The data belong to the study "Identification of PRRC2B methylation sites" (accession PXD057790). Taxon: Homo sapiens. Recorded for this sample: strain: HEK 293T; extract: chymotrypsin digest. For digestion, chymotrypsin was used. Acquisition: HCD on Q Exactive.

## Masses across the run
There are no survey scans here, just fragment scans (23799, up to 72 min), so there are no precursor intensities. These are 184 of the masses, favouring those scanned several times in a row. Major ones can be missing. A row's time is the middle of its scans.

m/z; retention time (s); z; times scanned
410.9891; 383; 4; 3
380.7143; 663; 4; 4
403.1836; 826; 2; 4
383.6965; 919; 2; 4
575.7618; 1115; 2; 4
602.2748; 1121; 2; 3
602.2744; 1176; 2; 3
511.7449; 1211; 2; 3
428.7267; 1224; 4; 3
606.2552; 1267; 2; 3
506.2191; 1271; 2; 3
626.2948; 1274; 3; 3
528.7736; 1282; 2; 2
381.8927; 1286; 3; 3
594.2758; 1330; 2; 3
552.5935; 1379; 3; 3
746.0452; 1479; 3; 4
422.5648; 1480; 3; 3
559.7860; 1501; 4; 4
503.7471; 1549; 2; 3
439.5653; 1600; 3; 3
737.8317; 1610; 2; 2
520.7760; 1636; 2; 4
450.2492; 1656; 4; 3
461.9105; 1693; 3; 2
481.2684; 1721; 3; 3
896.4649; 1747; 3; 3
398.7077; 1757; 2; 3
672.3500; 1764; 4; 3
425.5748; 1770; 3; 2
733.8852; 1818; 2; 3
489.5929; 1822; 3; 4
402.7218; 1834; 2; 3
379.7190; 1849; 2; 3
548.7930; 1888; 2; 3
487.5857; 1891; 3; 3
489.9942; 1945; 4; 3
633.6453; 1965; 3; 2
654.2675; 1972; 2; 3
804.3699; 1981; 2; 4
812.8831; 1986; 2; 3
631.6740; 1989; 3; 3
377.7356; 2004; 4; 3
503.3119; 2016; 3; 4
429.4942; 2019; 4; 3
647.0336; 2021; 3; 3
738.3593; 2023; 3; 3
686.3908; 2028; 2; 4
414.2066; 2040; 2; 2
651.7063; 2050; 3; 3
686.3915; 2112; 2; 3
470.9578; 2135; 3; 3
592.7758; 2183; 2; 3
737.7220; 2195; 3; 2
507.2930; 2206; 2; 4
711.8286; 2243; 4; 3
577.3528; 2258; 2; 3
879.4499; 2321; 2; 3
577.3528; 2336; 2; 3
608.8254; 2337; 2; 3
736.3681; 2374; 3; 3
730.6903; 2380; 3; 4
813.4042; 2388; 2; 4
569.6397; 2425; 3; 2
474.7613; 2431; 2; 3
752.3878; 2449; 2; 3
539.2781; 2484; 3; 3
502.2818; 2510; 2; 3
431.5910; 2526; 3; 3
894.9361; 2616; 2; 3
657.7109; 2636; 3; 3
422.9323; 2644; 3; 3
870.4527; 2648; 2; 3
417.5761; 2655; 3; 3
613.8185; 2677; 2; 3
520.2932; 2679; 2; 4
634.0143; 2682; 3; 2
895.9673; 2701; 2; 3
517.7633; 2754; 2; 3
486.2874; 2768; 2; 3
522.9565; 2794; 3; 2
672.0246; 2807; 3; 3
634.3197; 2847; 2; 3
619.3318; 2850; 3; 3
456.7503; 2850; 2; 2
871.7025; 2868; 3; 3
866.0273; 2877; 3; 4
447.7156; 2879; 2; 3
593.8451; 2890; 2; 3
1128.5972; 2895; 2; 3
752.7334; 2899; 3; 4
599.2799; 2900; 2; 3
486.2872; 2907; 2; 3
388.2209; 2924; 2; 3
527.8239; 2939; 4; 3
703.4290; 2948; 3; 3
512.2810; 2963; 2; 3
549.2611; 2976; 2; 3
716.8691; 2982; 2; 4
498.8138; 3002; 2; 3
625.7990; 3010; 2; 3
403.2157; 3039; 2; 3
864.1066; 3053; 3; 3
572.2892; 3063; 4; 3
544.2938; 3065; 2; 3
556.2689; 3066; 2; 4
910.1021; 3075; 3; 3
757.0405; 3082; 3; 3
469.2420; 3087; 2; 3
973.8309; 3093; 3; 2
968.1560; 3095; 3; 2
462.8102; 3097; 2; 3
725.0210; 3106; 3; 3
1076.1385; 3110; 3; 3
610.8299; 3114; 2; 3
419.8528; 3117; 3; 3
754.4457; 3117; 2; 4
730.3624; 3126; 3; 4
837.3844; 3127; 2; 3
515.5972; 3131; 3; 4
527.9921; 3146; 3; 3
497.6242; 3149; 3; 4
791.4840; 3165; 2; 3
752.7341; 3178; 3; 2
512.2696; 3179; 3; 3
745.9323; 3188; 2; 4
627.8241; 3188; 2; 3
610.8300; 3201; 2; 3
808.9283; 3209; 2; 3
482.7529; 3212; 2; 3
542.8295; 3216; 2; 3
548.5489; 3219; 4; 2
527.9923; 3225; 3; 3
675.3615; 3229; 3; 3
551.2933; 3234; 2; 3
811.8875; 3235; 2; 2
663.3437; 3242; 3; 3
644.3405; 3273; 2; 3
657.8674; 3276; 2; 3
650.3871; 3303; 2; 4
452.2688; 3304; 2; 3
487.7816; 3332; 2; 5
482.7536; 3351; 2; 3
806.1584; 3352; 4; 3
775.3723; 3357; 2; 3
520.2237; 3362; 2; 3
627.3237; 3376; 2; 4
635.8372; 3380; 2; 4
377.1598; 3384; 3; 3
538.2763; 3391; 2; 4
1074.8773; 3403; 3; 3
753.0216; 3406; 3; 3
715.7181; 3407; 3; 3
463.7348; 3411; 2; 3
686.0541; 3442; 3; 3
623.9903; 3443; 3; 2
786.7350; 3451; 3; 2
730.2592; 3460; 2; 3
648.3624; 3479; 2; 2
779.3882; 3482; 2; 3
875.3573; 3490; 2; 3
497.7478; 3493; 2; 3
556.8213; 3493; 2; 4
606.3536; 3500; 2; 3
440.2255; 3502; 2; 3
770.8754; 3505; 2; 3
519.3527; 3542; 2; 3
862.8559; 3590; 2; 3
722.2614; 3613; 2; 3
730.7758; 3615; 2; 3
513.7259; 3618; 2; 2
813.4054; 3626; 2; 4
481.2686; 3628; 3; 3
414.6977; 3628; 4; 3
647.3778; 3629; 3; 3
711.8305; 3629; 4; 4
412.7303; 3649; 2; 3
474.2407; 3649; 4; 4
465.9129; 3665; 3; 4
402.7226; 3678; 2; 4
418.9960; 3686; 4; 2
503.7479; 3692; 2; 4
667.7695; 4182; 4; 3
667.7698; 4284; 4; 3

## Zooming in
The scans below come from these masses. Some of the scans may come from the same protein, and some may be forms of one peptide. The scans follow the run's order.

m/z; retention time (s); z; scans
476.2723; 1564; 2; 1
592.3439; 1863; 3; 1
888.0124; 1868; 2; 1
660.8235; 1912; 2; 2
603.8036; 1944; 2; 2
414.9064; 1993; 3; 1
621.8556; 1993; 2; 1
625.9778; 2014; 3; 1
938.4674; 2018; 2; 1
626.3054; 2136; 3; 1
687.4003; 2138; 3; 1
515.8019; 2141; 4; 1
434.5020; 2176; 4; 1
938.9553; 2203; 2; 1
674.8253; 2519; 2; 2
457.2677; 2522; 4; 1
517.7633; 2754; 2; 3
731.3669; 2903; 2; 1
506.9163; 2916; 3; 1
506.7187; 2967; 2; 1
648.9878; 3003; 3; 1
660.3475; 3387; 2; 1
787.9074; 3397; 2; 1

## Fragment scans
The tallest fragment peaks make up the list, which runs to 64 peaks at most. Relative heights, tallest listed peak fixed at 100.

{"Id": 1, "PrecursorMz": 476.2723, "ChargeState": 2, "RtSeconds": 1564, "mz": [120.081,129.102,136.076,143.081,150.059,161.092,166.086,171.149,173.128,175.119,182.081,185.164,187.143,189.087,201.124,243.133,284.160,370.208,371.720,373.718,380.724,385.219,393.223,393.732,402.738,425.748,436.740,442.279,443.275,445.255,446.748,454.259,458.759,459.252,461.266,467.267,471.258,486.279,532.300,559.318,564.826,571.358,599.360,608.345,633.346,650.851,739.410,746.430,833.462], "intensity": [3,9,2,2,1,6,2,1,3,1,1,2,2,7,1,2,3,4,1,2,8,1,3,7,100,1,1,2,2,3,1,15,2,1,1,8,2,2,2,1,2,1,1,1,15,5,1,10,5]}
Marked peaks: y1 166.086 | y3 393.223 | y7^2 425.748 | b2 189.087 | b5 559.318 | b7^2 393.732 | y4-NH3 532.300 | y5-NH3 633.346 | y6-NH3 746.430 | y6-NH3^2 373.718 | y7-NH3 833.462 | b3-H2O 284.160 | b7-NH3^2 385.219 | a2 161.092 | parent-H2O^2 467.267 | internal ITRA 442.279 | immonium F 120.081
Possible sequences:
1. TSITRARF (prob. 99%)
From: Heat shock 70 kDa protein 1A (HSPA1A, P0DMV8) (or a close relative)

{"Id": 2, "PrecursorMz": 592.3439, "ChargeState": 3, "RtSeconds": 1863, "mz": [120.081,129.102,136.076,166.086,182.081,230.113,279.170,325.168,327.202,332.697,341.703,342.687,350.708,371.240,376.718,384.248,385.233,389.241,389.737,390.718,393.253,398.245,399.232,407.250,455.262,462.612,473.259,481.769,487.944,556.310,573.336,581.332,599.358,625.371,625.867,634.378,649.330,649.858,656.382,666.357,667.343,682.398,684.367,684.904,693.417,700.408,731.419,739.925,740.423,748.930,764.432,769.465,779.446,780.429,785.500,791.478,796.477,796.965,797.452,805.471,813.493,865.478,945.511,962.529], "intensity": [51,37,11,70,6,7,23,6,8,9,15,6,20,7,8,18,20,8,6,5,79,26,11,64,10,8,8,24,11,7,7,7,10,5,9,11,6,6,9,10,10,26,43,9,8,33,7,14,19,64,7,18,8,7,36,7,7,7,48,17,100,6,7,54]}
Marked peaks: y1 166.086 | y2 279.170 | y6 764.432 | y7 865.478 | y8 962.529 | y8^2 481.769 | b5 599.358 | b6 700.408 | b6^2 350.708 | b7 813.493 | b7^2 407.250 | b11^2 634.378 | b12^2 684.904 | b13^2 748.930 | b14^2 805.471 | y8-NH3 945.511 | y8-NH3^2 473.259 | b6-H2O 682.398 | b6-H2O^2 341.703 | b7-H2O^2 398.245 | b11-H2O^2 625.371 | b11-NH3^2 625.867 | b13-H2O^2 739.925 | b13-NH3^2 740.423 | b14-NH3^2 796.965 | a7 785.500 | internal QT 230.113 | internal PTK 327.202 | internal PTKQ 455.262 | internal PTKQT 556.310 | internal PTKQTQ 684.367 | immonium F 120.081
Possible sequences:
1. IKRNSTIPTKQTQIF (prob. 99%)
From: Heat shock 70 kDa protein 1A (HSPA1A, P0DMV8) (or a close relative)

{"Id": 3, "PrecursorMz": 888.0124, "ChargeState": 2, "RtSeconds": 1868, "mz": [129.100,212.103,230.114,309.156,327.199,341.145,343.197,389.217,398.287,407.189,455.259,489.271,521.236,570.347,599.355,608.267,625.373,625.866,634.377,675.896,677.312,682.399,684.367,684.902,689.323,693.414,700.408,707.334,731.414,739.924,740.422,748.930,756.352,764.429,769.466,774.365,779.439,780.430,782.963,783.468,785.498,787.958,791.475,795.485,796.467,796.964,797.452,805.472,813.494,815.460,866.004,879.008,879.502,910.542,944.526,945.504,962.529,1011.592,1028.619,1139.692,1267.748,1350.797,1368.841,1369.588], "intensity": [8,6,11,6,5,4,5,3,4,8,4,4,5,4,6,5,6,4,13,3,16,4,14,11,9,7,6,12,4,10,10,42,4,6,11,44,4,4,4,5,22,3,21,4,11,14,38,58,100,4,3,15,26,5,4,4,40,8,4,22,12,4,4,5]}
Same neutral mass as scan 2, in a different charge state and at about the same time. Recurring here: scan 2's b6, b7, b11^2, b12^2, b13^2, b14^2, y6 and y8.
Marked peaks: y6 764.429 | y8 962.529 | b3 398.287 | b6 700.408 | b7 813.494 | b8 910.542 | b9 1011.592 | b10 1139.692 | b10^2 570.347 | b11 1267.748 | b11^2 634.377 | b12^2 684.902 | b13^2 748.930 | b14^2 805.472 | y3-H2O 389.217 | y8-H2O 944.526 | y8-NH3 945.504 | b6-H2O 682.399 | b7-H2O 795.485 | b7-NH3 796.467 | b11-H2O^2 625.373 | b11-NH3^2 625.866 | b12-H2O^2 675.896 | b13-H2O^2 739.924 | b13-NH3^2 740.422 | b14-NH3^2 796.964 | a7 785.498 | parent-H2O^2 879.008 | parent-NH3^2 879.502 | internal QT-H2O 212.103 | internal QT 230.114 | internal TQI 343.197 | internal PTKQ 455.259 | internal PTKQTQ 684.367
Possible sequences:
1. IKRNSTIPTKQTQIF (prob. 99%)
From: Heat shock 70 kDa protein 1A (HSPA1A, P0DMV8) (or a close relative)

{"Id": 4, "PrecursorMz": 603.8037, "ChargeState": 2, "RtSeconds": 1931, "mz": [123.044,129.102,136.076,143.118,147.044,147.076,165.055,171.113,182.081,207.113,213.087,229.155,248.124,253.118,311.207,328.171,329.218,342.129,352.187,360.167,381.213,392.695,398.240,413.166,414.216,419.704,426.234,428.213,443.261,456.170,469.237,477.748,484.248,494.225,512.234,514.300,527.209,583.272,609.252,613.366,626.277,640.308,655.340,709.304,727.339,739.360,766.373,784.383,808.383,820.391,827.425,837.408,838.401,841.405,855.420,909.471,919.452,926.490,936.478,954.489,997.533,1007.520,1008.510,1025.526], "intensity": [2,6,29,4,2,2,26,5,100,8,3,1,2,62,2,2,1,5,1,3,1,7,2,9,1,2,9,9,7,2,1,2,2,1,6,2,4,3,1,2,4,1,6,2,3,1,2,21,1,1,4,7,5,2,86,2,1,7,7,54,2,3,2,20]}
Marked peaks: y1 182.081 | y2 253.118 | y3 352.187 | b3 329.218 | b4 443.261 | b6 655.340 | b6^2 328.171 | b7 784.383 | b7^2 392.695 | b8 855.420 | b8^2 428.213 | b9 954.489 | b9^2 477.748 | b10 1025.526 | b3-H2O 311.207 | b4-NH3 426.234 | b7-H2O 766.373 | b8-H2O 837.408 | b8-NH3 838.401 | b8-NH3^2 419.704 | b9-H2O 936.478 | b9-NH3^2 469.237 | b10-H2O 1007.520 | a8 827.425 | a9 926.490 | a10 997.533 | internal AV-CO 143.118 | internal AV 171.113 | internal PD 213.087 | internal PDE 342.129 | internal PDEA 413.166 | internal NPDE 456.170 | internal PDEAV 512.234 | internal PDEAVA 583.272 | immonium Y 136.076
Possible sequences:
1. KSINPDEAVAY (prob. 99%)
From: Heat shock 70 kDa protein 1A (HSPA1A, P0DMV8) (or a close relative)

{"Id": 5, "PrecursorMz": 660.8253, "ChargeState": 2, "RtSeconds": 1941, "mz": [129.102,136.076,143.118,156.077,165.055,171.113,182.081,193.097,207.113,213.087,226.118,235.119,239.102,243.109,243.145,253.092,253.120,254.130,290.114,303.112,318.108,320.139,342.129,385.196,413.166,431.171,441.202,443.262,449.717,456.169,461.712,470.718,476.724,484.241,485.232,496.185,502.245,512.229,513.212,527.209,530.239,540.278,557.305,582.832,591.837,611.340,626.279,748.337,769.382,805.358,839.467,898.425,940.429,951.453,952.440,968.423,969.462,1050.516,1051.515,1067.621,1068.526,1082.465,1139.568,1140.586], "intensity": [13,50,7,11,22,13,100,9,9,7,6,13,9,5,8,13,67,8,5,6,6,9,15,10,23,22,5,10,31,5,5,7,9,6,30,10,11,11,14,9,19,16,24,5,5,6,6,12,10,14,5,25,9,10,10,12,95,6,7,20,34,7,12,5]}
Against scan 4, this peptide measures about 114.04 Da heavier. Recurring here: scan 4's y1 and y2. Shifted by that mass, divided by the ion's charge: that scan's b3 to 443.262 (b4 here), b4 to 557.305 (b5 here), b6 to 769.382 (b7 here), b6^2 to 385.196 (b7^2 here), b7 to 898.425 (b8 here).
Marked peaks: y1 182.081 | y2 253.120 | b2 243.145 | b4 443.262 | b5 557.305 | b7 769.382 | b7^2 385.196 | b8 898.425 | b8^2 449.717 | b9 969.462 | b9^2 485.232 | b10 1068.526 | b11 1139.568 | b2-NH3 226.118 | b5-NH3 540.278 | b8-NH3^2 441.202 | b9-H2O 951.453 | b9-NH3 952.440 | b9-NH3^2 476.724 | b10-H2O 1050.516 | internal AV-CO 143.118 | internal AV 171.113 | internal PD 213.087 | internal PDE 342.129 | internal PDEA 413.166 | internal NPDE 456.169 | immonium Y 136.076 | b10-H2O 13C 1051.515
Possible sequences:
1. NKSINPDEAVAY (prob. 99%)
From: Heat shock 70 kDa protein 1A (HSPA1A, P0DMV8) (or a close relative)

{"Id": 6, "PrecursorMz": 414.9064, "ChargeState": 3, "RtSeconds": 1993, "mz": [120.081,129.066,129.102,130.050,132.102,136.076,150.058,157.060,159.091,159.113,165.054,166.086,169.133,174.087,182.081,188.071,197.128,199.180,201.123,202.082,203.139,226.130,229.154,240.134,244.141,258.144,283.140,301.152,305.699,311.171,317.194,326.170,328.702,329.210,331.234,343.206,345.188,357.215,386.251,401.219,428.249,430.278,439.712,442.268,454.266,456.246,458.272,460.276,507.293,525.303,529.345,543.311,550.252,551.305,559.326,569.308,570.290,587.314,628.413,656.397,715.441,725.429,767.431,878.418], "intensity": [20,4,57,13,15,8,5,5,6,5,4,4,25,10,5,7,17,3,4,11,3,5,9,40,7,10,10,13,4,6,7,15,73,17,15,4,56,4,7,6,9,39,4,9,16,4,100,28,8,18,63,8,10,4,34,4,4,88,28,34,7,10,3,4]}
Marked peaks: y1 132.102 | y2 203.139 | y3 331.234 | y4 460.276 | y6 656.397 | y6^2 328.702 | b2 244.141 | b3 345.188 | b4 458.272 | b5 587.314 | y4-H2O 442.268 | y7-H2O 767.431 | b2-H2O 226.130 | b5-H2O 569.308 | b5-NH3 570.290 | a3 317.194 | a4 430.278 | internal PV-CO 169.133 | internal PV 197.128 | internal EK-H2O 240.134 | internal EK 258.144 | internal EPV 326.170 | internal VEK 357.215 | internal VEKA 428.249 | internal PVEK 454.266 | internal PVEKA 525.303
Possible sequences:
1. RSTLEPVEKAL (prob. 99%)
From: Heat shock 70 kDa protein 1A (HSPA1A, P0DMV8) (or a close relative)

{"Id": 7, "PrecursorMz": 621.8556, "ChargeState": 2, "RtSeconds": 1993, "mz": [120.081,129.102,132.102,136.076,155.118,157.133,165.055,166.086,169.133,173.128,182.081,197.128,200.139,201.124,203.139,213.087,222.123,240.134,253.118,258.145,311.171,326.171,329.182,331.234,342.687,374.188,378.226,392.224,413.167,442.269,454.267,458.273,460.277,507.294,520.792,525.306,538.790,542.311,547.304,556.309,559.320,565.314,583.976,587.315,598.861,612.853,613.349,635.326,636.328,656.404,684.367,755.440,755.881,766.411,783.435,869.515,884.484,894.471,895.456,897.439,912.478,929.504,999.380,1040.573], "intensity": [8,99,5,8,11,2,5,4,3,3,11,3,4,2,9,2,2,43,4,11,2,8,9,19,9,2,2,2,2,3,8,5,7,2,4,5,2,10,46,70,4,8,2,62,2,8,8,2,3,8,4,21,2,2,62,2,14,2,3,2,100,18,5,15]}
Same neutral mass as scan 6, at another charge and at about the same time. Shared peaks include that scan's b4, b5, y1, y2, y3, y4 and y6.
Marked peaks: y1 132.102 | y2 203.139 | y3 331.234 | y4 460.277 | y6 656.404 | b4 458.273 | b5 587.315 | b6 684.367 | b6^2 342.687 | b7 783.435 | b7^2 392.224 | b8 912.478 | b9 1040.573 | b9^2 520.792 | b10^2 556.309 | y4-H2O 442.269 | b7-NH3 766.411 | b8-H2O 894.471 | b8-NH3 895.456 | b10-H2O^2 547.304 | a5 559.320 | a7 755.440 | a8 884.484 | parent-H2O^2 612.853 | parent-NH3^2 613.349 | internal PV-CO 169.133 | internal PV 197.128 | internal KA 200.139 | internal EK-H2O 240.134 | internal EK 258.145 | internal EKA-H2O 311.171 | internal EPV 326.171 | internal EKA 329.182 | internal PVEK 454.267 | internal PVEKA 525.306
Possible sequences:
1. RSTLEPVEKAL (prob. 99%)
From: Heat shock 70 kDa protein 1A (HSPA1A, P0DMV8) (or a close relative)

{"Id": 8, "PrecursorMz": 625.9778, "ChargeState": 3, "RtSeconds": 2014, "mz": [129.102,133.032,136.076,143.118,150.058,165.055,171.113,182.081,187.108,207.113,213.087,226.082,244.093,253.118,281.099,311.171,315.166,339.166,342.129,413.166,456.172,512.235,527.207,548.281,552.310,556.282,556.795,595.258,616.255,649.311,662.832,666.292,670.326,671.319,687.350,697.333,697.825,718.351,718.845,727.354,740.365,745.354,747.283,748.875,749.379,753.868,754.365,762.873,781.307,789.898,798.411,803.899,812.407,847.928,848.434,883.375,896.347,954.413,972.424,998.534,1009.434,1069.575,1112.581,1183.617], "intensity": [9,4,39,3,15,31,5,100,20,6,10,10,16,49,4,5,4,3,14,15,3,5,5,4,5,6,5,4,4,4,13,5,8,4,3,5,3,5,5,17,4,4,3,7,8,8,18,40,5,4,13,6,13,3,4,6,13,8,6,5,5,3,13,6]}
Relative to scan 5, this peptide measures about 555.28 Da heavier. The peaks in common include that scan's y1 and y2. Moved by the same mass, divided by the ion's charge: that scan's b4 to 998.534 (b9 here), b5 to 1112.581 (b10 here), b7^2 to 662.832 (b12^2 here), b8^2 to 727.354 (b13^2 here), b9^2 to 762.873 (b14^2 here).
Marked peaks: y1 182.081 | y2 253.118 | b5 556.282 | b6 670.326 | b9 998.534 | b10 1112.581 | b10^2 556.795 | b12^2 662.832 | b13^2 727.354 | b14^2 762.873 | b15^2 812.407 | b16^2 847.928 | b10-NH3^2 548.281 | b13-H2O^2 718.351 | b13-NH3^2 718.845 | b14-H2O^2 753.868 | b14-NH3^2 754.365 | b15-NH3^2 803.899 | internal AV-CO 143.118 | internal AV 171.113 | internal PD 213.087 | internal SIN 315.166 | internal PDE 342.129 | internal PDEA 413.166 | internal NPDE 456.172 | internal PDEAV 512.235 | immonium Y 136.076 | b16^2 13C 848.434
Possible sequences:
1. NGRDLNKSINPDEAVAY (prob. 99%)
From: Heat shock 70 kDa protein 1A (HSPA1A, P0DMV8) (or a close relative)

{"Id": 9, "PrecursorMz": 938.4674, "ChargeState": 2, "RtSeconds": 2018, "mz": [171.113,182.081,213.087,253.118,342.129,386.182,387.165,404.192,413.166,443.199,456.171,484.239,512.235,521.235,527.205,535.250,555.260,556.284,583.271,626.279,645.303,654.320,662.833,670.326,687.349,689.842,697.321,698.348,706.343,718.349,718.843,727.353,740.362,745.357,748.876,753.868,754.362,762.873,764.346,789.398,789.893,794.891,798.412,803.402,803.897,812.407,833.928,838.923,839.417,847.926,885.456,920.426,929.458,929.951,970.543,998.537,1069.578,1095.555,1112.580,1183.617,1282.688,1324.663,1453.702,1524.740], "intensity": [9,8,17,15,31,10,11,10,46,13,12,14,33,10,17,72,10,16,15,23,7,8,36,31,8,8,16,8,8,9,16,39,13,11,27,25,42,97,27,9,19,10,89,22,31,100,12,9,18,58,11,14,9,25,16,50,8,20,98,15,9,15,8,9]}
The same neutral mass as scan 8, at another charge and at about the same time. Recurring here: that scan's b10, b12^2, b13^2, b14^2, b15^2, b16^2, y1 and y2.
Marked peaks: y1 182.081 | y2 253.118 | y7 764.346 | b4 443.199 | b5 556.284 | b6 670.326 | b8 885.456 | b9 998.537 | b10 1112.580 | b12 1324.663 | b12^2 662.833 | b13 1453.702 | b13^2 727.353 | b14 1524.740 | b14^2 762.873 | b15^2 812.407 | b16^2 847.926 | b10-NH3 1095.555 | b12-NH3^2 654.320 | b13-H2O^2 718.349 | b13-NH3^2 718.843 | b14-H2O^2 753.868 | b14-NH3^2 754.362 | b15-H2O^2 803.402 | b15-NH3^2 803.897 | b16-H2O^2 838.923 | b16-NH3^2 839.417 | a9 970.543 | parent-H2O^2 929.458 | parent-NH3^2 929.951 | internal AV 171.113 | internal PD 213.087 | internal PDE 342.129 | internal PDEA 413.166 | internal NPDE 456.171 | internal PDEAV 512.235 | internal PDEAVA 583.271
Possible sequences:
1. NGRDLNKSINPDEAVAY (prob. 99%)
From: Heat shock 70 kDa protein 1A (HSPA1A, P0DMV8) (or a close relative)

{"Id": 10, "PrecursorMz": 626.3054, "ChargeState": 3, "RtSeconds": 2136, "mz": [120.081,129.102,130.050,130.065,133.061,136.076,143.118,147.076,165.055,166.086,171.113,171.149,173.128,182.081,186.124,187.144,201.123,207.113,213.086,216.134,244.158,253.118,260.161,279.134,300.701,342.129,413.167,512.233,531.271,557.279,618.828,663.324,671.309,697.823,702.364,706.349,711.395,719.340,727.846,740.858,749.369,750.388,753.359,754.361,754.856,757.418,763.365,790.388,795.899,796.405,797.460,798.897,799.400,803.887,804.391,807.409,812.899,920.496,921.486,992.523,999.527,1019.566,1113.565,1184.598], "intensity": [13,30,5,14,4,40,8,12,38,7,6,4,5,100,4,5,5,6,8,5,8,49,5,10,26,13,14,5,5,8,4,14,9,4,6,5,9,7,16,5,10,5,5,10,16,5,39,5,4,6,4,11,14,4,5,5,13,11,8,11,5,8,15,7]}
Against scan 9, this peptide measures about 0.97 Da heavier. Shared peaks include scan 9's y1 and y2. Shifted by that mass, divided by the ion's charge: scan 9's b6 to 671.309, b9 to 999.527, b10 to 1113.565, b12^2 to 663.324, b13^2 to 727.846.
Marked peaks: y1 182.081 | y2 253.118 | b5^2 279.134 | b6 671.309 | b7 799.400 | b9 999.527 | b10 1113.565 | b12^2 663.324 | b13^2 727.846 | b14^2 763.365 | b15^2 812.899 | b13-NH3^2 719.340 | b14-H2O^2 754.361 | b14-NH3^2 754.856 | b15-H2O^2 803.887 | b15-NH3^2 804.391 | internal AV-CO 143.118 | internal AV 171.113 | internal SI-CO 173.128 | internal SI 201.123 | internal PD 213.086 | internal KS 216.134 | internal PDE 342.129 | internal PDEA 413.167 | internal PDEAV 512.233 | immonium Y 136.076
Possible sequences:
1. N(deam)GRDLNKSINPDEAVAY (prob. 80%)
2. NGRDLN(deam)KSINPDEAVAY (prob. 15%)
The doubt is over which residue is modified.
From: Heat shock 70 kDa protein 1A (HSPA1A, P0DMV8) (or a close relative)

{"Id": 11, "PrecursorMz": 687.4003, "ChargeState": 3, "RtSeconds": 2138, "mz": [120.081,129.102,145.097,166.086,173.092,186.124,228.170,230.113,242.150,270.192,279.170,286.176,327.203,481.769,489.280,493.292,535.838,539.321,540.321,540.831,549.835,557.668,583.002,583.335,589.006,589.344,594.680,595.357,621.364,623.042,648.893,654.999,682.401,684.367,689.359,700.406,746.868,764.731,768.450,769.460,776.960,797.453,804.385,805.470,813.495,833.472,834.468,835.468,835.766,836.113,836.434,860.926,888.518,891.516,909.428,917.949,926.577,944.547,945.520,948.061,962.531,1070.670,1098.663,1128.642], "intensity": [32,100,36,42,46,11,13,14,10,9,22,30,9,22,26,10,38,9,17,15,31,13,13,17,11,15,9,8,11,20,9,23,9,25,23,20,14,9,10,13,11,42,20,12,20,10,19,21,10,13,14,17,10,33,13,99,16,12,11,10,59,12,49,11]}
Against scan 3, the neutral mass is about 285.17 Da heavier. The peaks in common include that scan's y8. Moved by the same mass, divided by the ion's charge: that scan's b7 to 1098.663 (b10 here), b11^2 to 776.960 (b14^2 here), b13^2 to 891.516 (b16^2 here), b14^2 to 948.061 (b17^2 here).
Marked peaks: y1 166.086 | y2 279.170 | y8 962.531 | y8^2 481.769 | y16^2 944.547 | b2 173.092 | b3 286.176 | b9^2 493.292 | b10 1098.663 | b10^2 549.835 | b14^2 776.960 | b16^2 891.516 | b17^2 948.061 | b10-H2O^2 540.831 | b14-NH3^2 768.450 | a2 145.097 | a10 1070.670 | internal PTK 327.203 | internal PTKQTQ 684.367 | immonium F 120.081
Possible sequences:
1. TALIKRNSTIPTKQTQIF (prob. 99%)
From: Heat shock 70 kDa protein 1A (HSPA1A, P0DMV8) (or a close relative)

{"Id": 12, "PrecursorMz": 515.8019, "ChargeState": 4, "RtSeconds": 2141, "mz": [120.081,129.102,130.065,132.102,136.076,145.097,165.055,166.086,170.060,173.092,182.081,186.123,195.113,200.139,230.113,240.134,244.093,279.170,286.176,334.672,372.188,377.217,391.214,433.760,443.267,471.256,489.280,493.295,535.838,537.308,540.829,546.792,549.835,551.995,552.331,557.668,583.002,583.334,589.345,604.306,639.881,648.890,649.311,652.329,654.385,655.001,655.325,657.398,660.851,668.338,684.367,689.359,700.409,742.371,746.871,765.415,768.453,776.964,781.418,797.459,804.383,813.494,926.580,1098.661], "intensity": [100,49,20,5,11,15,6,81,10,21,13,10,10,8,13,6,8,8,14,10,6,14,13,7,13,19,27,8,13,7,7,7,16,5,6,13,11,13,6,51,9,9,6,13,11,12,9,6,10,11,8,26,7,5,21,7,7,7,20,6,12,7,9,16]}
The same neutral mass as scan 11, in a different charge state and at about the same time. Recurring here: that scan's b2, b3, b9^2, b10, b10^2, b14^2, y1 and y2.
Marked peaks: y1 166.086 | y2 279.170 | b2 173.092 | b3 286.176 | b9^2 493.295 | b10 1098.661 | b10^2 549.835 | b12^2 648.890 | b14^2 776.964 | b15^3 551.995 | b8-H2O^2 433.760 | b10-H2O^2 540.829 | b12-H2O^2 639.881 | b14-NH3^2 768.453 | a2 145.097 | internal QTQI 471.256 | internal PTKQTQ 684.367 | immonium F 120.081 | b15^3 13C 552.331
Possible sequences:
1. TALIKRNSTIPTKQTQIF (prob. 99%)
From: Heat shock 70 kDa protein 1A (HSPA1A, P0DMV8) (or a close relative)

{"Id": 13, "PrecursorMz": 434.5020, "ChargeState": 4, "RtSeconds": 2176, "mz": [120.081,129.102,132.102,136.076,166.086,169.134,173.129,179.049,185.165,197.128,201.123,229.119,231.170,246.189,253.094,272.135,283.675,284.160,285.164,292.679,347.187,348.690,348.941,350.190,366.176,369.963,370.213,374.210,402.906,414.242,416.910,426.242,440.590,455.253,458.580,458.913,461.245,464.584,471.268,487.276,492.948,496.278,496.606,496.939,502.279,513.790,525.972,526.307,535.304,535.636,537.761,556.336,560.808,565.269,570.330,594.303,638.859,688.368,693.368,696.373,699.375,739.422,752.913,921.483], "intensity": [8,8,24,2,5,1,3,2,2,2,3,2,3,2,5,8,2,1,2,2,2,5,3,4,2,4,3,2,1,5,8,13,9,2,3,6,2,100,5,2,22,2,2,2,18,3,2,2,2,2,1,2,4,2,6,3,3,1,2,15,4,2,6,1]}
Marked peaks: y1 132.102 | y2 231.170 | b2 272.135 | b4 471.268 | b5^2 292.679 | b6 699.375 | b6^2 350.190 | b7^2 414.242 | b9^2 513.790 | b10^2 570.330 | b11^2 638.859 | b11^3 426.242 | b12^2 696.373 | b12^3 464.584 | b13^2 752.913 | b13^3 502.279 | b14^3 535.304 | b5-H2O^2 283.675 | internal LD-CO 201.123 | internal LD 229.119 | internal HD 253.094 | internal IHD 366.176 | b14^3 13C 535.636
Possible sequences:
1. RDAKLDKAQIHDLVL (prob. 99%)
From: Heat shock 70 kDa protein 1A (HSPA1A, P0DMV8)

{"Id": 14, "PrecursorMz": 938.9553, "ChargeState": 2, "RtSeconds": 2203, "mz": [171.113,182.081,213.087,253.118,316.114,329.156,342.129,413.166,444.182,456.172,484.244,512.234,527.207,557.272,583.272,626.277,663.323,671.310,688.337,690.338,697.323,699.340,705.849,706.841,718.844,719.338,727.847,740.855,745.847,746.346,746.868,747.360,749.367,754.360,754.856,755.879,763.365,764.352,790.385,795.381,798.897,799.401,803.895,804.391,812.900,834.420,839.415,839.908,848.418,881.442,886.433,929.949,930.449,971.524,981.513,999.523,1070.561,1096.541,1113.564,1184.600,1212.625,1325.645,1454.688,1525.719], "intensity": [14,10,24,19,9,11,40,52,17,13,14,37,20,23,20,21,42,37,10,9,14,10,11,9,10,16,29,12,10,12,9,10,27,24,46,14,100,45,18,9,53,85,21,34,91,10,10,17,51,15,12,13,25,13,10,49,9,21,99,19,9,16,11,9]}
Against scan 9, this peptide measures about 0.98 Da heavier. Recurring here: scan 9's y1, y2 and y7. Shifted by that mass: scan 9's b4 to 444.182, b5 to 557.272, b6 to 671.310, b8 to 886.433, b9 to 999.523.
Marked peaks: y1 182.081 | y2 253.118 | y7 764.352 | y16^2 881.442 | b3 329.156 | b4 444.182 | b5 557.272 | b6 671.310 | b7 799.401 | b8 886.433 | b9 999.523 | b10 1113.564 | b12 1325.645 | b12^2 663.323 | b13 1454.688 | b13^2 727.847 | b14 1525.719 | b14^2 763.365 | b15^2 812.900 | b16^2 848.418 | b9-H2O 981.513 | b10-NH3 1096.541 | b13-H2O^2 718.844 | b13-NH3^2 719.338 | b14-H2O^2 754.360 | b14-NH3^2 754.856 | b15-H2O^2 803.895 | b15-NH3^2 804.391 | b16-H2O^2 839.415 | b16-NH3^2 839.908 | a9 971.524 | parent-H2O^2 929.949 | parent-NH3^2 930.449 | internal AV 171.113 | internal PD 213.087 | internal DEA 316.114 | internal PDE 342.129 | internal PDEA 413.166 | internal NPDE 456.172 | internal PDEAV 512.234 | internal PDEAVA 583.272
Possible sequences:
1. N(deam)GRDLNKSINPDEAVAY (prob. 99%)
From: Heat shock 70 kDa protein 1A (HSPA1A, P0DMV8) (or a close relative)

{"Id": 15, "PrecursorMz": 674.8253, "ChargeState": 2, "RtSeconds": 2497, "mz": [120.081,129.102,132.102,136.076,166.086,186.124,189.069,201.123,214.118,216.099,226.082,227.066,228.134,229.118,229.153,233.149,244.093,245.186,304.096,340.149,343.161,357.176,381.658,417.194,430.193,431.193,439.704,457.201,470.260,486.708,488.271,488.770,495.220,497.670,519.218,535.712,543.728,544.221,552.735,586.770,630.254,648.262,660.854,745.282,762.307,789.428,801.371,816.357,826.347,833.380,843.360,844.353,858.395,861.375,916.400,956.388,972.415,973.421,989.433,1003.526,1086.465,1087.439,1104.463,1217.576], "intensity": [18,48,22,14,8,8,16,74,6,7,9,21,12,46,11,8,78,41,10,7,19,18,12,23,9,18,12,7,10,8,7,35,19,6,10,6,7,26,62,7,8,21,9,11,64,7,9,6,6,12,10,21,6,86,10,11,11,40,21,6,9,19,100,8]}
Marked peaks: y1 132.102 | y2 245.186 | y4 488.271 | b2 189.069 | b3 304.096 | b5 519.218 | b6 648.262 | b7 762.307 | b7^2 381.658 | b8 861.375 | b8^2 431.193 | b9 989.433 | b9^2 495.220 | b10 1104.463 | b10^2 552.735 | y4-H2O 470.260 | b6-H2O 630.254 | b7-NH3 745.282 | b8-H2O 843.360 | b8-NH3 844.353 | b9-NH3 972.415 | b9-NH3^2 486.708 | b10-NH3 1087.439 | b10-H2O^2 543.728 | b10-NH3^2 544.221 | a8 833.380 | internal NV-CO 186.124 | internal DL-CO 201.123 | internal NV 214.118 | internal EN-CO 216.099 | internal EN-H2O 226.082 | internal VQ 228.134 | internal DL 229.118 | internal EN 244.093 | internal ENV 343.161 | internal QDL 357.176 | internal SENV 430.193 | internal NVQD 457.201
Possible sequences:
1. MGDKSENVQDLL (prob. 99%)
From: Heat shock 70 kDa protein 1A (HSPA1A, P0DMV8)

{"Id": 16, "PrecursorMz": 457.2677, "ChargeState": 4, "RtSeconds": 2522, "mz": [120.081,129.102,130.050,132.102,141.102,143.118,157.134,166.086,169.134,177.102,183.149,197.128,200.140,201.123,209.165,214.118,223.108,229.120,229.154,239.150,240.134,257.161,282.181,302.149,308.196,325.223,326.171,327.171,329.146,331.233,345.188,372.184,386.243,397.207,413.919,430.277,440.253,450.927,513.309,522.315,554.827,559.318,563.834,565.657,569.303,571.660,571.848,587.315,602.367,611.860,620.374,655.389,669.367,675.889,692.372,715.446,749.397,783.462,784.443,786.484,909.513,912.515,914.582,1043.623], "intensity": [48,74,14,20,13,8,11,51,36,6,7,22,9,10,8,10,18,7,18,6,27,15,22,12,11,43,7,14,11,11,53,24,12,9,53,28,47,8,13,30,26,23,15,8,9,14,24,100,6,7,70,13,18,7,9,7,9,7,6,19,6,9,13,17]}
Relative to scan 6, the neutral mass is about 583.34 Da heavier. Recurring here: scan 6's b3, b5 and y1. Shifted by that mass, divided by the ion's charge: scan 6's y2 to 786.484 (y7 here), y3 to 914.582 (y8 here), y4 to 1043.623 (y9 here), y6^2 to 620.374 (y11^2 here).
Marked peaks: y1 132.102 | y3 331.233 | y5 602.367 | y6 715.446 | y7 786.484 | y8 914.582 | y9 1043.623 | y9^2 522.315 | y10^2 571.848 | y11^2 620.374 | y11^3 413.919 | b3 345.188 | b5 587.315 | b15^3 565.657 | y9-H2O^2 513.309 | y11-NH3^2 611.860 | y12-H2O^2 675.889 | b5-H2O 569.303 | a5 559.318 | internal PV-CO 169.134 | internal PV 197.128 | internal KA 200.140 | internal VE-CO 201.123 | internal VE 229.120 | internal EPV 326.171
Possible sequences:
1. RSTLEPVEKALRDAKL (prob. 99%)
From: Heat shock 70 kDa protein 1A (HSPA1A, P0DMV8) (or a close relative)

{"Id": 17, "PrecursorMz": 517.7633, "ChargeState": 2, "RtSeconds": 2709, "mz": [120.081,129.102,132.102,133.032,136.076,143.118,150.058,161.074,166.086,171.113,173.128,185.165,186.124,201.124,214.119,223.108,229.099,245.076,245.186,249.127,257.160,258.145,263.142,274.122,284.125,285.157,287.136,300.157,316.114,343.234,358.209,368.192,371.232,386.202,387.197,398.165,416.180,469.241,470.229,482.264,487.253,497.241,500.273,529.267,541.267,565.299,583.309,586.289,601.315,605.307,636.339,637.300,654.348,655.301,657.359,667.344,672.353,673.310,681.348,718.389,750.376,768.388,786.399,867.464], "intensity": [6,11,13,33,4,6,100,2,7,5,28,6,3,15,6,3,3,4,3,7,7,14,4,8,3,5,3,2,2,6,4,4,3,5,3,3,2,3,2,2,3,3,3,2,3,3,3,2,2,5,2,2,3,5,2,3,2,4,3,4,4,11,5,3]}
Marked peaks: y1 150.058 | y2 249.127 | b2 201.124 | b3 258.145 | b4 371.232 | b5 500.273 | b6 601.315 | b7 672.353 | b9 786.399 | b5-H2O 482.264 | b6-H2O 583.309 | b7-H2O 654.348 | b9-H2O 768.388 | b10-H2O 867.464 | a2 173.128 | a4 343.234 | internal LG-CO 143.118 | internal LG 171.113 | internal GGV 214.119 | internal AGGV 285.157 | internal TAGG 287.136 | internal GLE 300.157
Possible sequences:
1. SLGLETAGGVM (prob. 50%)
2. SLGIETAGGVM (prob. 50%)
These differ only by I and L, which have the same mass.
From: Heat shock 70 kDa protein 1A (HSPA1A, P0DMV8) (or a close relative)

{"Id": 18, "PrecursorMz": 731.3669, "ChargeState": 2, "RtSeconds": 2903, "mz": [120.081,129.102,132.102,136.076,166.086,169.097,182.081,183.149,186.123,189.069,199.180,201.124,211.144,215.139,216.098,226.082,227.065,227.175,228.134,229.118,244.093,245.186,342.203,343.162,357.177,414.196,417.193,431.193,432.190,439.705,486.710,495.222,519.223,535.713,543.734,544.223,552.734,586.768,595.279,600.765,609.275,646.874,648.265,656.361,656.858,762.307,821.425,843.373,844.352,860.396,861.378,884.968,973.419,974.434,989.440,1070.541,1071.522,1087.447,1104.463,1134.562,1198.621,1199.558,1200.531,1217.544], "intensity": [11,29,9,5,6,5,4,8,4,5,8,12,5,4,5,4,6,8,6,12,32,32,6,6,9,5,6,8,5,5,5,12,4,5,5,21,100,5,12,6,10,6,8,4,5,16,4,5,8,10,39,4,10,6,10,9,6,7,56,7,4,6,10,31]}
Relative to scan 15, the neutral mass is about 113.08 Da heavier. Shared peaks include that scan's b8, b8^2, b9, b9^2, b10, b10^2, y1 and y2.
Marked peaks: y1 132.102 | y2 245.186 | b2 189.069 | b4 432.190 | b5 519.223 | b6 648.265 | b7 762.307 | b8 861.378 | b8^2 431.193 | b9 989.440 | b9^2 495.222 | b10 1104.463 | b10^2 552.734 | b11 1217.544 | b11^2 609.275 | y2-H2O 227.175 | b8-H2O 843.373 | b8-NH3 844.352 | b9-NH3^2 486.710 | b10-H2O^2 543.734 | b10-NH3^2 544.223 | b11-NH3^2 600.765 | internal DL-CO 201.124 | internal EN-CO 216.098 | internal EN-H2O 226.082 | internal VQ 228.134 | internal DL 229.118 | internal EN 244.093 | internal DLL 342.203 | internal ENV 343.162 | internal QDL 357.177
Possible sequences:
1. MGDKSENVQDLLL (prob. 99%)
From: Heat shock 70 kDa protein 1A (HSPA1A, P0DMV8)

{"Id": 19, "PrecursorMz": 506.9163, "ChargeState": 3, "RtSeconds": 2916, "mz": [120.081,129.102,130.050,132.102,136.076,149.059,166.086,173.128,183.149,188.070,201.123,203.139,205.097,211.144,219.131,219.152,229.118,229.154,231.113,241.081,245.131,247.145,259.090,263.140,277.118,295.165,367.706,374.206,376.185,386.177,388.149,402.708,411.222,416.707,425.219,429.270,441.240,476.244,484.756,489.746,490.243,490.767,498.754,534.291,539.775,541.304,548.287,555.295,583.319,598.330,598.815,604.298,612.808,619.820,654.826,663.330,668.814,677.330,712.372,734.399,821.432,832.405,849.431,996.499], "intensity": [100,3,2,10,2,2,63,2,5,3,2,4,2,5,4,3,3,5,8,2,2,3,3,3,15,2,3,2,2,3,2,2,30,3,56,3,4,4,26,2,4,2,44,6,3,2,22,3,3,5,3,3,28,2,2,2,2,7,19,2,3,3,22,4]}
Marked peaks: y1 166.086 | b3 386.177 | b5 598.330 | b6 712.372 | b7 849.431 | b7^2 425.219 | b8 996.499 | b8^2 498.754 | b9^2 548.287 | b10^2 612.808 | b11^2 677.330 | y2-H2O 277.118 | b7-NH3 832.405 | b7-NH3^2 416.707 | b8-H2O^2 489.746 | b8-NH3^2 490.243 | b9-NH3^2 539.775 | b10-NH3^2 604.298 | b11-NH3^2 668.814 | a7 821.432 | internal VE-CO 201.123 | internal VE 229.118 | internal EE-H2O 241.081 | internal FV 247.145 | internal EE 259.090 | internal FVE 376.185 | immonium F 120.081
Possible sequences:
1. DNRLVNHFVEEF (prob. 98%)
From: Heat shock 70 kDa protein 1A (HSPA1A, P0DMV8)

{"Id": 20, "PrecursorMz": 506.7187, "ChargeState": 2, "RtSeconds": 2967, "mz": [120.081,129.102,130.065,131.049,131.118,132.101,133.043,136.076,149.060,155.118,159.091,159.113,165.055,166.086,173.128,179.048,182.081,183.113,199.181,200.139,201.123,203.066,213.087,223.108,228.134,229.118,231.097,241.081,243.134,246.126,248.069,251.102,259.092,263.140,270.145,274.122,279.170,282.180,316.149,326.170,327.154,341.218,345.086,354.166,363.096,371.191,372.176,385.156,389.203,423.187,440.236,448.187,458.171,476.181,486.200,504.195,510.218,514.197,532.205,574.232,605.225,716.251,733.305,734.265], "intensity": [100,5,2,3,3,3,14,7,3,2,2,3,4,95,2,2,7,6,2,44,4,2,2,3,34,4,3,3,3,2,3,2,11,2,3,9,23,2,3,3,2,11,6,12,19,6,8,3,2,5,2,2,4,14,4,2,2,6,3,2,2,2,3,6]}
Marked peaks: y1 166.086 | y2 279.170 | b2 259.092 | b3 372.176 | b4 532.205 | b6 734.265 | b2-H2O 241.081 | b3-H2O 354.166 | b4-H2O 514.197 | b6-H2O 716.251 | a2 231.097 | internal DL-CO 201.123 | internal SD 203.066 | internal DL 229.118 | internal EL 243.134 | internal LC(cam)-CO 246.126 | internal C(cam)S 248.069 | internal LC(cam) 274.122 | internal SDL 316.149 | internal C(cam)SD-H2O 345.086 | internal C(cam)SD 363.096 | internal LC(cam)SD 476.181 | immonium F 120.081 | immonium C(cam) 133.043
Possible sequences:
1. EELC(cam)SDLF (prob. 98%)
From: Heat shock 70 kDa protein 1A (HSPA1A, P0DMV8) (or a close relative)

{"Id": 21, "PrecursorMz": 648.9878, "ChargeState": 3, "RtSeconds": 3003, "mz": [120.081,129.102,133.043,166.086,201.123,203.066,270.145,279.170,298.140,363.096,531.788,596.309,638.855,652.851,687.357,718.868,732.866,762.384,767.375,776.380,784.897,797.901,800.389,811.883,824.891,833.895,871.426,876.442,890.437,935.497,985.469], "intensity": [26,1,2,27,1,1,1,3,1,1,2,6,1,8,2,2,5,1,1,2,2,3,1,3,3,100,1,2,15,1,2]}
Marked peaks: y1 166.086 | y2 279.170 | b9^2 531.788 | b10^2 596.309 | b11^2 652.851 | b12^2 732.866 | b13^2 776.380 | b14^2 833.895 | b15^2 890.437 | b13-H2O^2 767.375 | b14-H2O^2 824.891 | internal SI 201.123 | internal SD 203.066 | internal C(cam)SD 363.096 | immonium F 120.081 | immonium C(cam) 133.043
Possible sequences:
1. TSITRARFEELC(cam)SDLF (prob. 90%)
From: Heat shock 70 kDa protein 1A (HSPA1A, P0DMV8) (or a close relative)

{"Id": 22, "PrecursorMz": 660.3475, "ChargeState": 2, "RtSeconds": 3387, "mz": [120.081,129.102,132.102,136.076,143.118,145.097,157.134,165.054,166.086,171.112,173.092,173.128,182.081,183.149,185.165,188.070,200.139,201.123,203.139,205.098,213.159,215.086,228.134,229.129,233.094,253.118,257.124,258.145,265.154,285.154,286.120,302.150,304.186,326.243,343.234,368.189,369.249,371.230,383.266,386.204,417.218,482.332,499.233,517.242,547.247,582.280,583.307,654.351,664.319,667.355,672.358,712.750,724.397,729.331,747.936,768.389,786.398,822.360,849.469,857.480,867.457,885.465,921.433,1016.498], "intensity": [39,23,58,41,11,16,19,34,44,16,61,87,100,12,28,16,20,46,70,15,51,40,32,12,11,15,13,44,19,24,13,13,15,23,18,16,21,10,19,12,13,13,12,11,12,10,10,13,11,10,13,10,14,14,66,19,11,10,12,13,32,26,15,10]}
Marked peaks: y1 132.102 | y2 203.139 | y3 304.186 | b2 201.123 | b3 258.145 | b4 371.230 | b7 672.358 | b9 786.398 | b10 885.465 | b11 1016.498 | y4-H2O 417.218 | b6-H2O 583.307 | b7-H2O 654.351 | b9-H2O 768.389 | b10-H2O 867.457 | a2 173.128 | a4 343.234 | internal AGGV 285.154
Possible sequences:
1. SLGLETAGGVMTAL (prob. 99%)
From: Heat shock 70 kDa protein 1A (HSPA1A, P0DMV8) (or a close relative)

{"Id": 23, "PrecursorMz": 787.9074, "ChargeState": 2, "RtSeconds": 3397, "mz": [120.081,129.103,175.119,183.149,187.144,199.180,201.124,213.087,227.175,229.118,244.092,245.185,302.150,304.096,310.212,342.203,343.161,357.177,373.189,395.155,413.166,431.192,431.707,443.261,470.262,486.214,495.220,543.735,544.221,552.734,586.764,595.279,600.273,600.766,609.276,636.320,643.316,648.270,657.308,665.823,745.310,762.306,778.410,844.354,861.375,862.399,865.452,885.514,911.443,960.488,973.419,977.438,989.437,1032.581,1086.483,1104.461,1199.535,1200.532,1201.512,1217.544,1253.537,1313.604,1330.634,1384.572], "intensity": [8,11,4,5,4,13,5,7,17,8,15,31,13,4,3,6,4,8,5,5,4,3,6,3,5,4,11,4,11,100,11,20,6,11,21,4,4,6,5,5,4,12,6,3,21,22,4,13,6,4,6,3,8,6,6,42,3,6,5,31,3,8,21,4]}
Compared with scan 18, this peptide measures about 113.08 Da heavier. Recurring here: that scan's b8^2, b9, b9^2, b10, b10^2, b11, b11^2 and y2.
Marked peaks: y2 245.185 | b3 304.096 | b6 648.270 | b7 762.306 | b8 861.375 | b8^2 431.192 | b9 989.437 | b9^2 495.220 | b10 1104.461 | b10^2 552.734 | b11 1217.544 | b11^2 609.276 | b12 1330.634 | b12^2 665.823 | y2-H2O 227.175 | b8-NH3 844.354 | b9-H2O^2 486.214 | b10-H2O^2 543.735 | b10-NH3^2 544.221 | b11-H2O 1199.535 | b11-H2O^2 600.273 | b11-NH3^2 600.766 | b12-NH3 1313.604 | b12-NH3^2 657.308 | internal DL-CO 201.124 | internal DL 229.118 | internal EN 244.092 | internal DLL 342.203 | internal ENV 343.161 | internal QDL 357.177 | internal QDLL 470.262
Possible sequences:
1. MGDKSENVQDLLLL (prob. 99%)
From: Heat shock 70 kDa protein 1A (HSPA1A, P0DMV8)

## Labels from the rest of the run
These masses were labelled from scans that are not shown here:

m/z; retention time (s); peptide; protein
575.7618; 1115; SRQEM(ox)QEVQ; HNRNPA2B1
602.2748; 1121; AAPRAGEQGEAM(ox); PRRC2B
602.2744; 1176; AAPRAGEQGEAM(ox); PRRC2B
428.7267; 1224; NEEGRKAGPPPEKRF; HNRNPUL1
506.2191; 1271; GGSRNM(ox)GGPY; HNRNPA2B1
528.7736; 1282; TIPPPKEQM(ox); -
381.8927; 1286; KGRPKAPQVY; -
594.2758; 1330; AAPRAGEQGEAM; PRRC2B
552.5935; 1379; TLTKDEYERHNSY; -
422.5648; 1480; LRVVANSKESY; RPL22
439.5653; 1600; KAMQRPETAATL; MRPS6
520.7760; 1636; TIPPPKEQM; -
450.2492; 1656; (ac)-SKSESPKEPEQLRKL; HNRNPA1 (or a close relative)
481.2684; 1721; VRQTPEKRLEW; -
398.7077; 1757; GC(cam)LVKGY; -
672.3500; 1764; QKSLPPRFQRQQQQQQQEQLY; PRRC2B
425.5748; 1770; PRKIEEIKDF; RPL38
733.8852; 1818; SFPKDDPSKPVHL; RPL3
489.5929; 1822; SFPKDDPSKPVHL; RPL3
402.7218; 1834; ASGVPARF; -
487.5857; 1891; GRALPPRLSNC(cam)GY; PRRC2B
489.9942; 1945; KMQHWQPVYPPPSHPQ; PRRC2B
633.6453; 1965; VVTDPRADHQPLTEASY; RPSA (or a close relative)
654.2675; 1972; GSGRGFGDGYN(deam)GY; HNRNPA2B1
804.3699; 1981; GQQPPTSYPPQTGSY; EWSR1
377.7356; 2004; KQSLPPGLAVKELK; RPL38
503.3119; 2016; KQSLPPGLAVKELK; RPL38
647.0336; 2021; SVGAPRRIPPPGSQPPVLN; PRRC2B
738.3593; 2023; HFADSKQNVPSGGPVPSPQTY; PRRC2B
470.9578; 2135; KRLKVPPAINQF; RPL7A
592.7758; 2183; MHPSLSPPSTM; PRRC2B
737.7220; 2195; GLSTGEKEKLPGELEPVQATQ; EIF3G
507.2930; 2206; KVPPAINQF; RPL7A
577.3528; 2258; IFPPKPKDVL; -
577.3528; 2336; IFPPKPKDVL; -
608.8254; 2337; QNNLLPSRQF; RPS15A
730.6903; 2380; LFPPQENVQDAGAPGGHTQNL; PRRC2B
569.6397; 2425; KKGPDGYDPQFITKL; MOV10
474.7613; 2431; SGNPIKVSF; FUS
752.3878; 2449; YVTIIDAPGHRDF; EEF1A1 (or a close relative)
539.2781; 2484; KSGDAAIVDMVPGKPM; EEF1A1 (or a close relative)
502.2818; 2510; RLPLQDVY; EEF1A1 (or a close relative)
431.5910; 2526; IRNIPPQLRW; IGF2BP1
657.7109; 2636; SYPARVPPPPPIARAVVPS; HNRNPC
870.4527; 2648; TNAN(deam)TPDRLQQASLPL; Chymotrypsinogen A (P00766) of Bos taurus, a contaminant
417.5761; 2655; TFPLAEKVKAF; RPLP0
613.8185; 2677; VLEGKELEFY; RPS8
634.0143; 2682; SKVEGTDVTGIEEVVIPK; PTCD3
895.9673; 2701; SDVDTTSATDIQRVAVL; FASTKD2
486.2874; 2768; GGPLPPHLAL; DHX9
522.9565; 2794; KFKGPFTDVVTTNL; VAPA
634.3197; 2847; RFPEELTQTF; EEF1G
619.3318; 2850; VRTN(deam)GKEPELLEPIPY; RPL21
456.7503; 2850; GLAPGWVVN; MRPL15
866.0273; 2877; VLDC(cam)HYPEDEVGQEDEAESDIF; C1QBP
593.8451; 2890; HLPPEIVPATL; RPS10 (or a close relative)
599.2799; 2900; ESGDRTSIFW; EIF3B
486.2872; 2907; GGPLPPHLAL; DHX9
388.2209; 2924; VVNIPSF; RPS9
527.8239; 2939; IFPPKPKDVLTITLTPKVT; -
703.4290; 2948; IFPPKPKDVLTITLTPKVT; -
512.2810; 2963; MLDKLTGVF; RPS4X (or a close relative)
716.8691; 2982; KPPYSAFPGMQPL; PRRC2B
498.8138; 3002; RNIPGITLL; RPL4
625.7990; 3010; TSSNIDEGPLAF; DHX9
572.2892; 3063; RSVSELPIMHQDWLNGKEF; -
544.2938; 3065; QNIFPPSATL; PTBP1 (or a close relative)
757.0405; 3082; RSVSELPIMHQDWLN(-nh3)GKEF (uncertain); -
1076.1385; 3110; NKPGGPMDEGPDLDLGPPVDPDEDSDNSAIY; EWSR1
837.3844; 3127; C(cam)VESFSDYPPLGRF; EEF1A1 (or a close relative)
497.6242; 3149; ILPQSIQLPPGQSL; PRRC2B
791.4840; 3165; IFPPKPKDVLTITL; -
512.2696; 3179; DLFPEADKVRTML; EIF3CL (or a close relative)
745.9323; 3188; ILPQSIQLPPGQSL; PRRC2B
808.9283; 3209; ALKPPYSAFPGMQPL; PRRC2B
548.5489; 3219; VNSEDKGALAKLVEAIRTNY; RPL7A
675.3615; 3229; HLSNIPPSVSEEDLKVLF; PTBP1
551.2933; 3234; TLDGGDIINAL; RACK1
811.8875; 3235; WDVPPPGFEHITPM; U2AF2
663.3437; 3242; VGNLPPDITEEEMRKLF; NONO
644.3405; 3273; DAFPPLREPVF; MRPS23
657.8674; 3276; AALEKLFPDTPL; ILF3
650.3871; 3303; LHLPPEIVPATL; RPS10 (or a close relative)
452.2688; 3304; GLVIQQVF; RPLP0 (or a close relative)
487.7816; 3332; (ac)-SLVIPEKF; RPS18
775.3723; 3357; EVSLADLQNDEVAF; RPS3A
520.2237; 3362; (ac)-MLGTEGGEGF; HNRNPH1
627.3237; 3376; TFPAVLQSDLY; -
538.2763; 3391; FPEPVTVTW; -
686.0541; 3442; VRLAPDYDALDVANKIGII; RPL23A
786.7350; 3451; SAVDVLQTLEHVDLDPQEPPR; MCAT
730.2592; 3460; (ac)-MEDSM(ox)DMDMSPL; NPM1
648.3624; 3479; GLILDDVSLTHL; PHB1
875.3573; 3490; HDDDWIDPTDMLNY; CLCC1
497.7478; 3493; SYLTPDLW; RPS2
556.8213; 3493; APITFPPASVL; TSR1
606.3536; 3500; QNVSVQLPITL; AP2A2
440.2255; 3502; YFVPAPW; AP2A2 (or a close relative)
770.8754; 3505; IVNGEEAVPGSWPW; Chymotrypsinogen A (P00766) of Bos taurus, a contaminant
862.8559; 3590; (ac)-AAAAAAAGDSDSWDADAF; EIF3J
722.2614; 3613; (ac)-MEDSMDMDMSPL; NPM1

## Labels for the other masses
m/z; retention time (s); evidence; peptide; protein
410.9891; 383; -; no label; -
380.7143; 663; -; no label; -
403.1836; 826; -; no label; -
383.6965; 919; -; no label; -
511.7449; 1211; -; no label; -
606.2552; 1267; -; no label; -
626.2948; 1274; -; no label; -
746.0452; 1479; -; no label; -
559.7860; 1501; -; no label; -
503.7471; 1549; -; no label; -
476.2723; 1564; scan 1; TSITRARF; HSPA1A (or a close relative)
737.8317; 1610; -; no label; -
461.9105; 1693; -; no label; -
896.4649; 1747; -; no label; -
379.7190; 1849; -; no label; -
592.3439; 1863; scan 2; IKRNSTIPTKQTQIF; HSPA1A (or a close relative)
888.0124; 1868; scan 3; IKRNSTIPTKQTQIF; HSPA1A (or a close relative)
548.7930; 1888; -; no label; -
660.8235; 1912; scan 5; NKSINPDEAVAY; HSPA1A (or a close relative)
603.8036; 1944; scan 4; KSINPDEAVAY; HSPA1A (or a close relative)
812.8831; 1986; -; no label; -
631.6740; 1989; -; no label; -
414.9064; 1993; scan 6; RSTLEPVEKAL; HSPA1A (or a close relative)
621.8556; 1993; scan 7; RSTLEPVEKAL; HSPA1A (or a close relative)
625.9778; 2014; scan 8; NGRDLNKSINPDEAVAY; HSPA1A (or a close relative)
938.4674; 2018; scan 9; NGRDLNKSINPDEAVAY; HSPA1A (or a close relative)
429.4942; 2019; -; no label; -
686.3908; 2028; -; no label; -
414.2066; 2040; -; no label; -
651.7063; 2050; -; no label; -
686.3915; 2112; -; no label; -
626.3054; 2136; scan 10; N(deam)GRDLNKSINPDEAVAY (site uncertain); HSPA1A (or a close relative)
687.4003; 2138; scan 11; TALIKRNSTIPTKQTQIF; HSPA1A (or a close relative)
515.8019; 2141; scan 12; TALIKRNSTIPTKQTQIF; HSPA1A (or a close relative)
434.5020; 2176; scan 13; RDAKLDKAQIHDLVL; HSPA1A
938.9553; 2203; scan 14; N(deam)GRDLNKSINPDEAVAY; HSPA1A (or a close relative)
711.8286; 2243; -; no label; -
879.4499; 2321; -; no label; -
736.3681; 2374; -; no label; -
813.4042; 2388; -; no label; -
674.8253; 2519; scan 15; MGDKSENVQDLL; HSPA1A
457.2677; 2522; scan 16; RSTLEPVEKALRDAKL; HSPA1A (or a close relative)
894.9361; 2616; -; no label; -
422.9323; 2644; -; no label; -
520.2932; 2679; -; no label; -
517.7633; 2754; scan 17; SLGLETAGGVM (I or L uncertain); HSPA1A (or a close relative)
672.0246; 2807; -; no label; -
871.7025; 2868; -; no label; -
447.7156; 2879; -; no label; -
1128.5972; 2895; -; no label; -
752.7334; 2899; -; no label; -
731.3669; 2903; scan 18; MGDKSENVQDLLL; HSPA1A
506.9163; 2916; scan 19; DNRLVNHFVEEF; HSPA1A
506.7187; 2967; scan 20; EELC(cam)SDLF; HSPA1A (or a close relative)
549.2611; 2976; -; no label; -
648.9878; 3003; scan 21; TSITRARFEELC(cam)SDLF; HSPA1A (or a close relative)
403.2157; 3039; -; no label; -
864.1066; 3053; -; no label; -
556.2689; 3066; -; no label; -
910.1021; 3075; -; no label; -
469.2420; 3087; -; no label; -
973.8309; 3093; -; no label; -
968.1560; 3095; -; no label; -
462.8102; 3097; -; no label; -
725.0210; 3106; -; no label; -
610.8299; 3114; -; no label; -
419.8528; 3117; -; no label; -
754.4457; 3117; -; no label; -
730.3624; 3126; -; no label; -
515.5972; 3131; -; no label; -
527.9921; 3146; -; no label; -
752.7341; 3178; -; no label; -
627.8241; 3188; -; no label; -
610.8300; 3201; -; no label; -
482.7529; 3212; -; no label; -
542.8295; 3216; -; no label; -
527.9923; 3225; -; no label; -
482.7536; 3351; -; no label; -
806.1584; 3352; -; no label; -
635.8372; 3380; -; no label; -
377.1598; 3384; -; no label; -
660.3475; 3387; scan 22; SLGLETAGGVMTAL; HSPA1A (or a close relative)
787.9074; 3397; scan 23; MGDKSENVQDLLLL; HSPA1A
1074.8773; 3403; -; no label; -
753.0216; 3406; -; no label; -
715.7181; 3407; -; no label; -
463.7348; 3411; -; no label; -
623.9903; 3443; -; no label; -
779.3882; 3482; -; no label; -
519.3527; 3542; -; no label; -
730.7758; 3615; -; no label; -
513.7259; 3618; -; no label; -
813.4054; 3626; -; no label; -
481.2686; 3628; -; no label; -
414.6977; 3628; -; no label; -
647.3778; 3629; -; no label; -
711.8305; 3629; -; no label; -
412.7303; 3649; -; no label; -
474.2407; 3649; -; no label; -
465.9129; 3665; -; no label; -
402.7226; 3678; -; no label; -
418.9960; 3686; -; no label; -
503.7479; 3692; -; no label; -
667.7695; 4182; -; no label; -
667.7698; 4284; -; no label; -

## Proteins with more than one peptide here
- Scans 1, 2, 3, 4, 5, 6, 7, 8, 9, 10, 11, 12, 13, 14, 15, 16, 17, 18, 19, 20, 21, 22 and 23: 17 peptides of Heat shock 70 kDa protein 1A (HSPA1A, P0DMV8). These scans cover residues 234-245, 295-336, 355-371, 381-394 and 400-428 of its 641 residues. 12 of the peptides could also come from a close relative.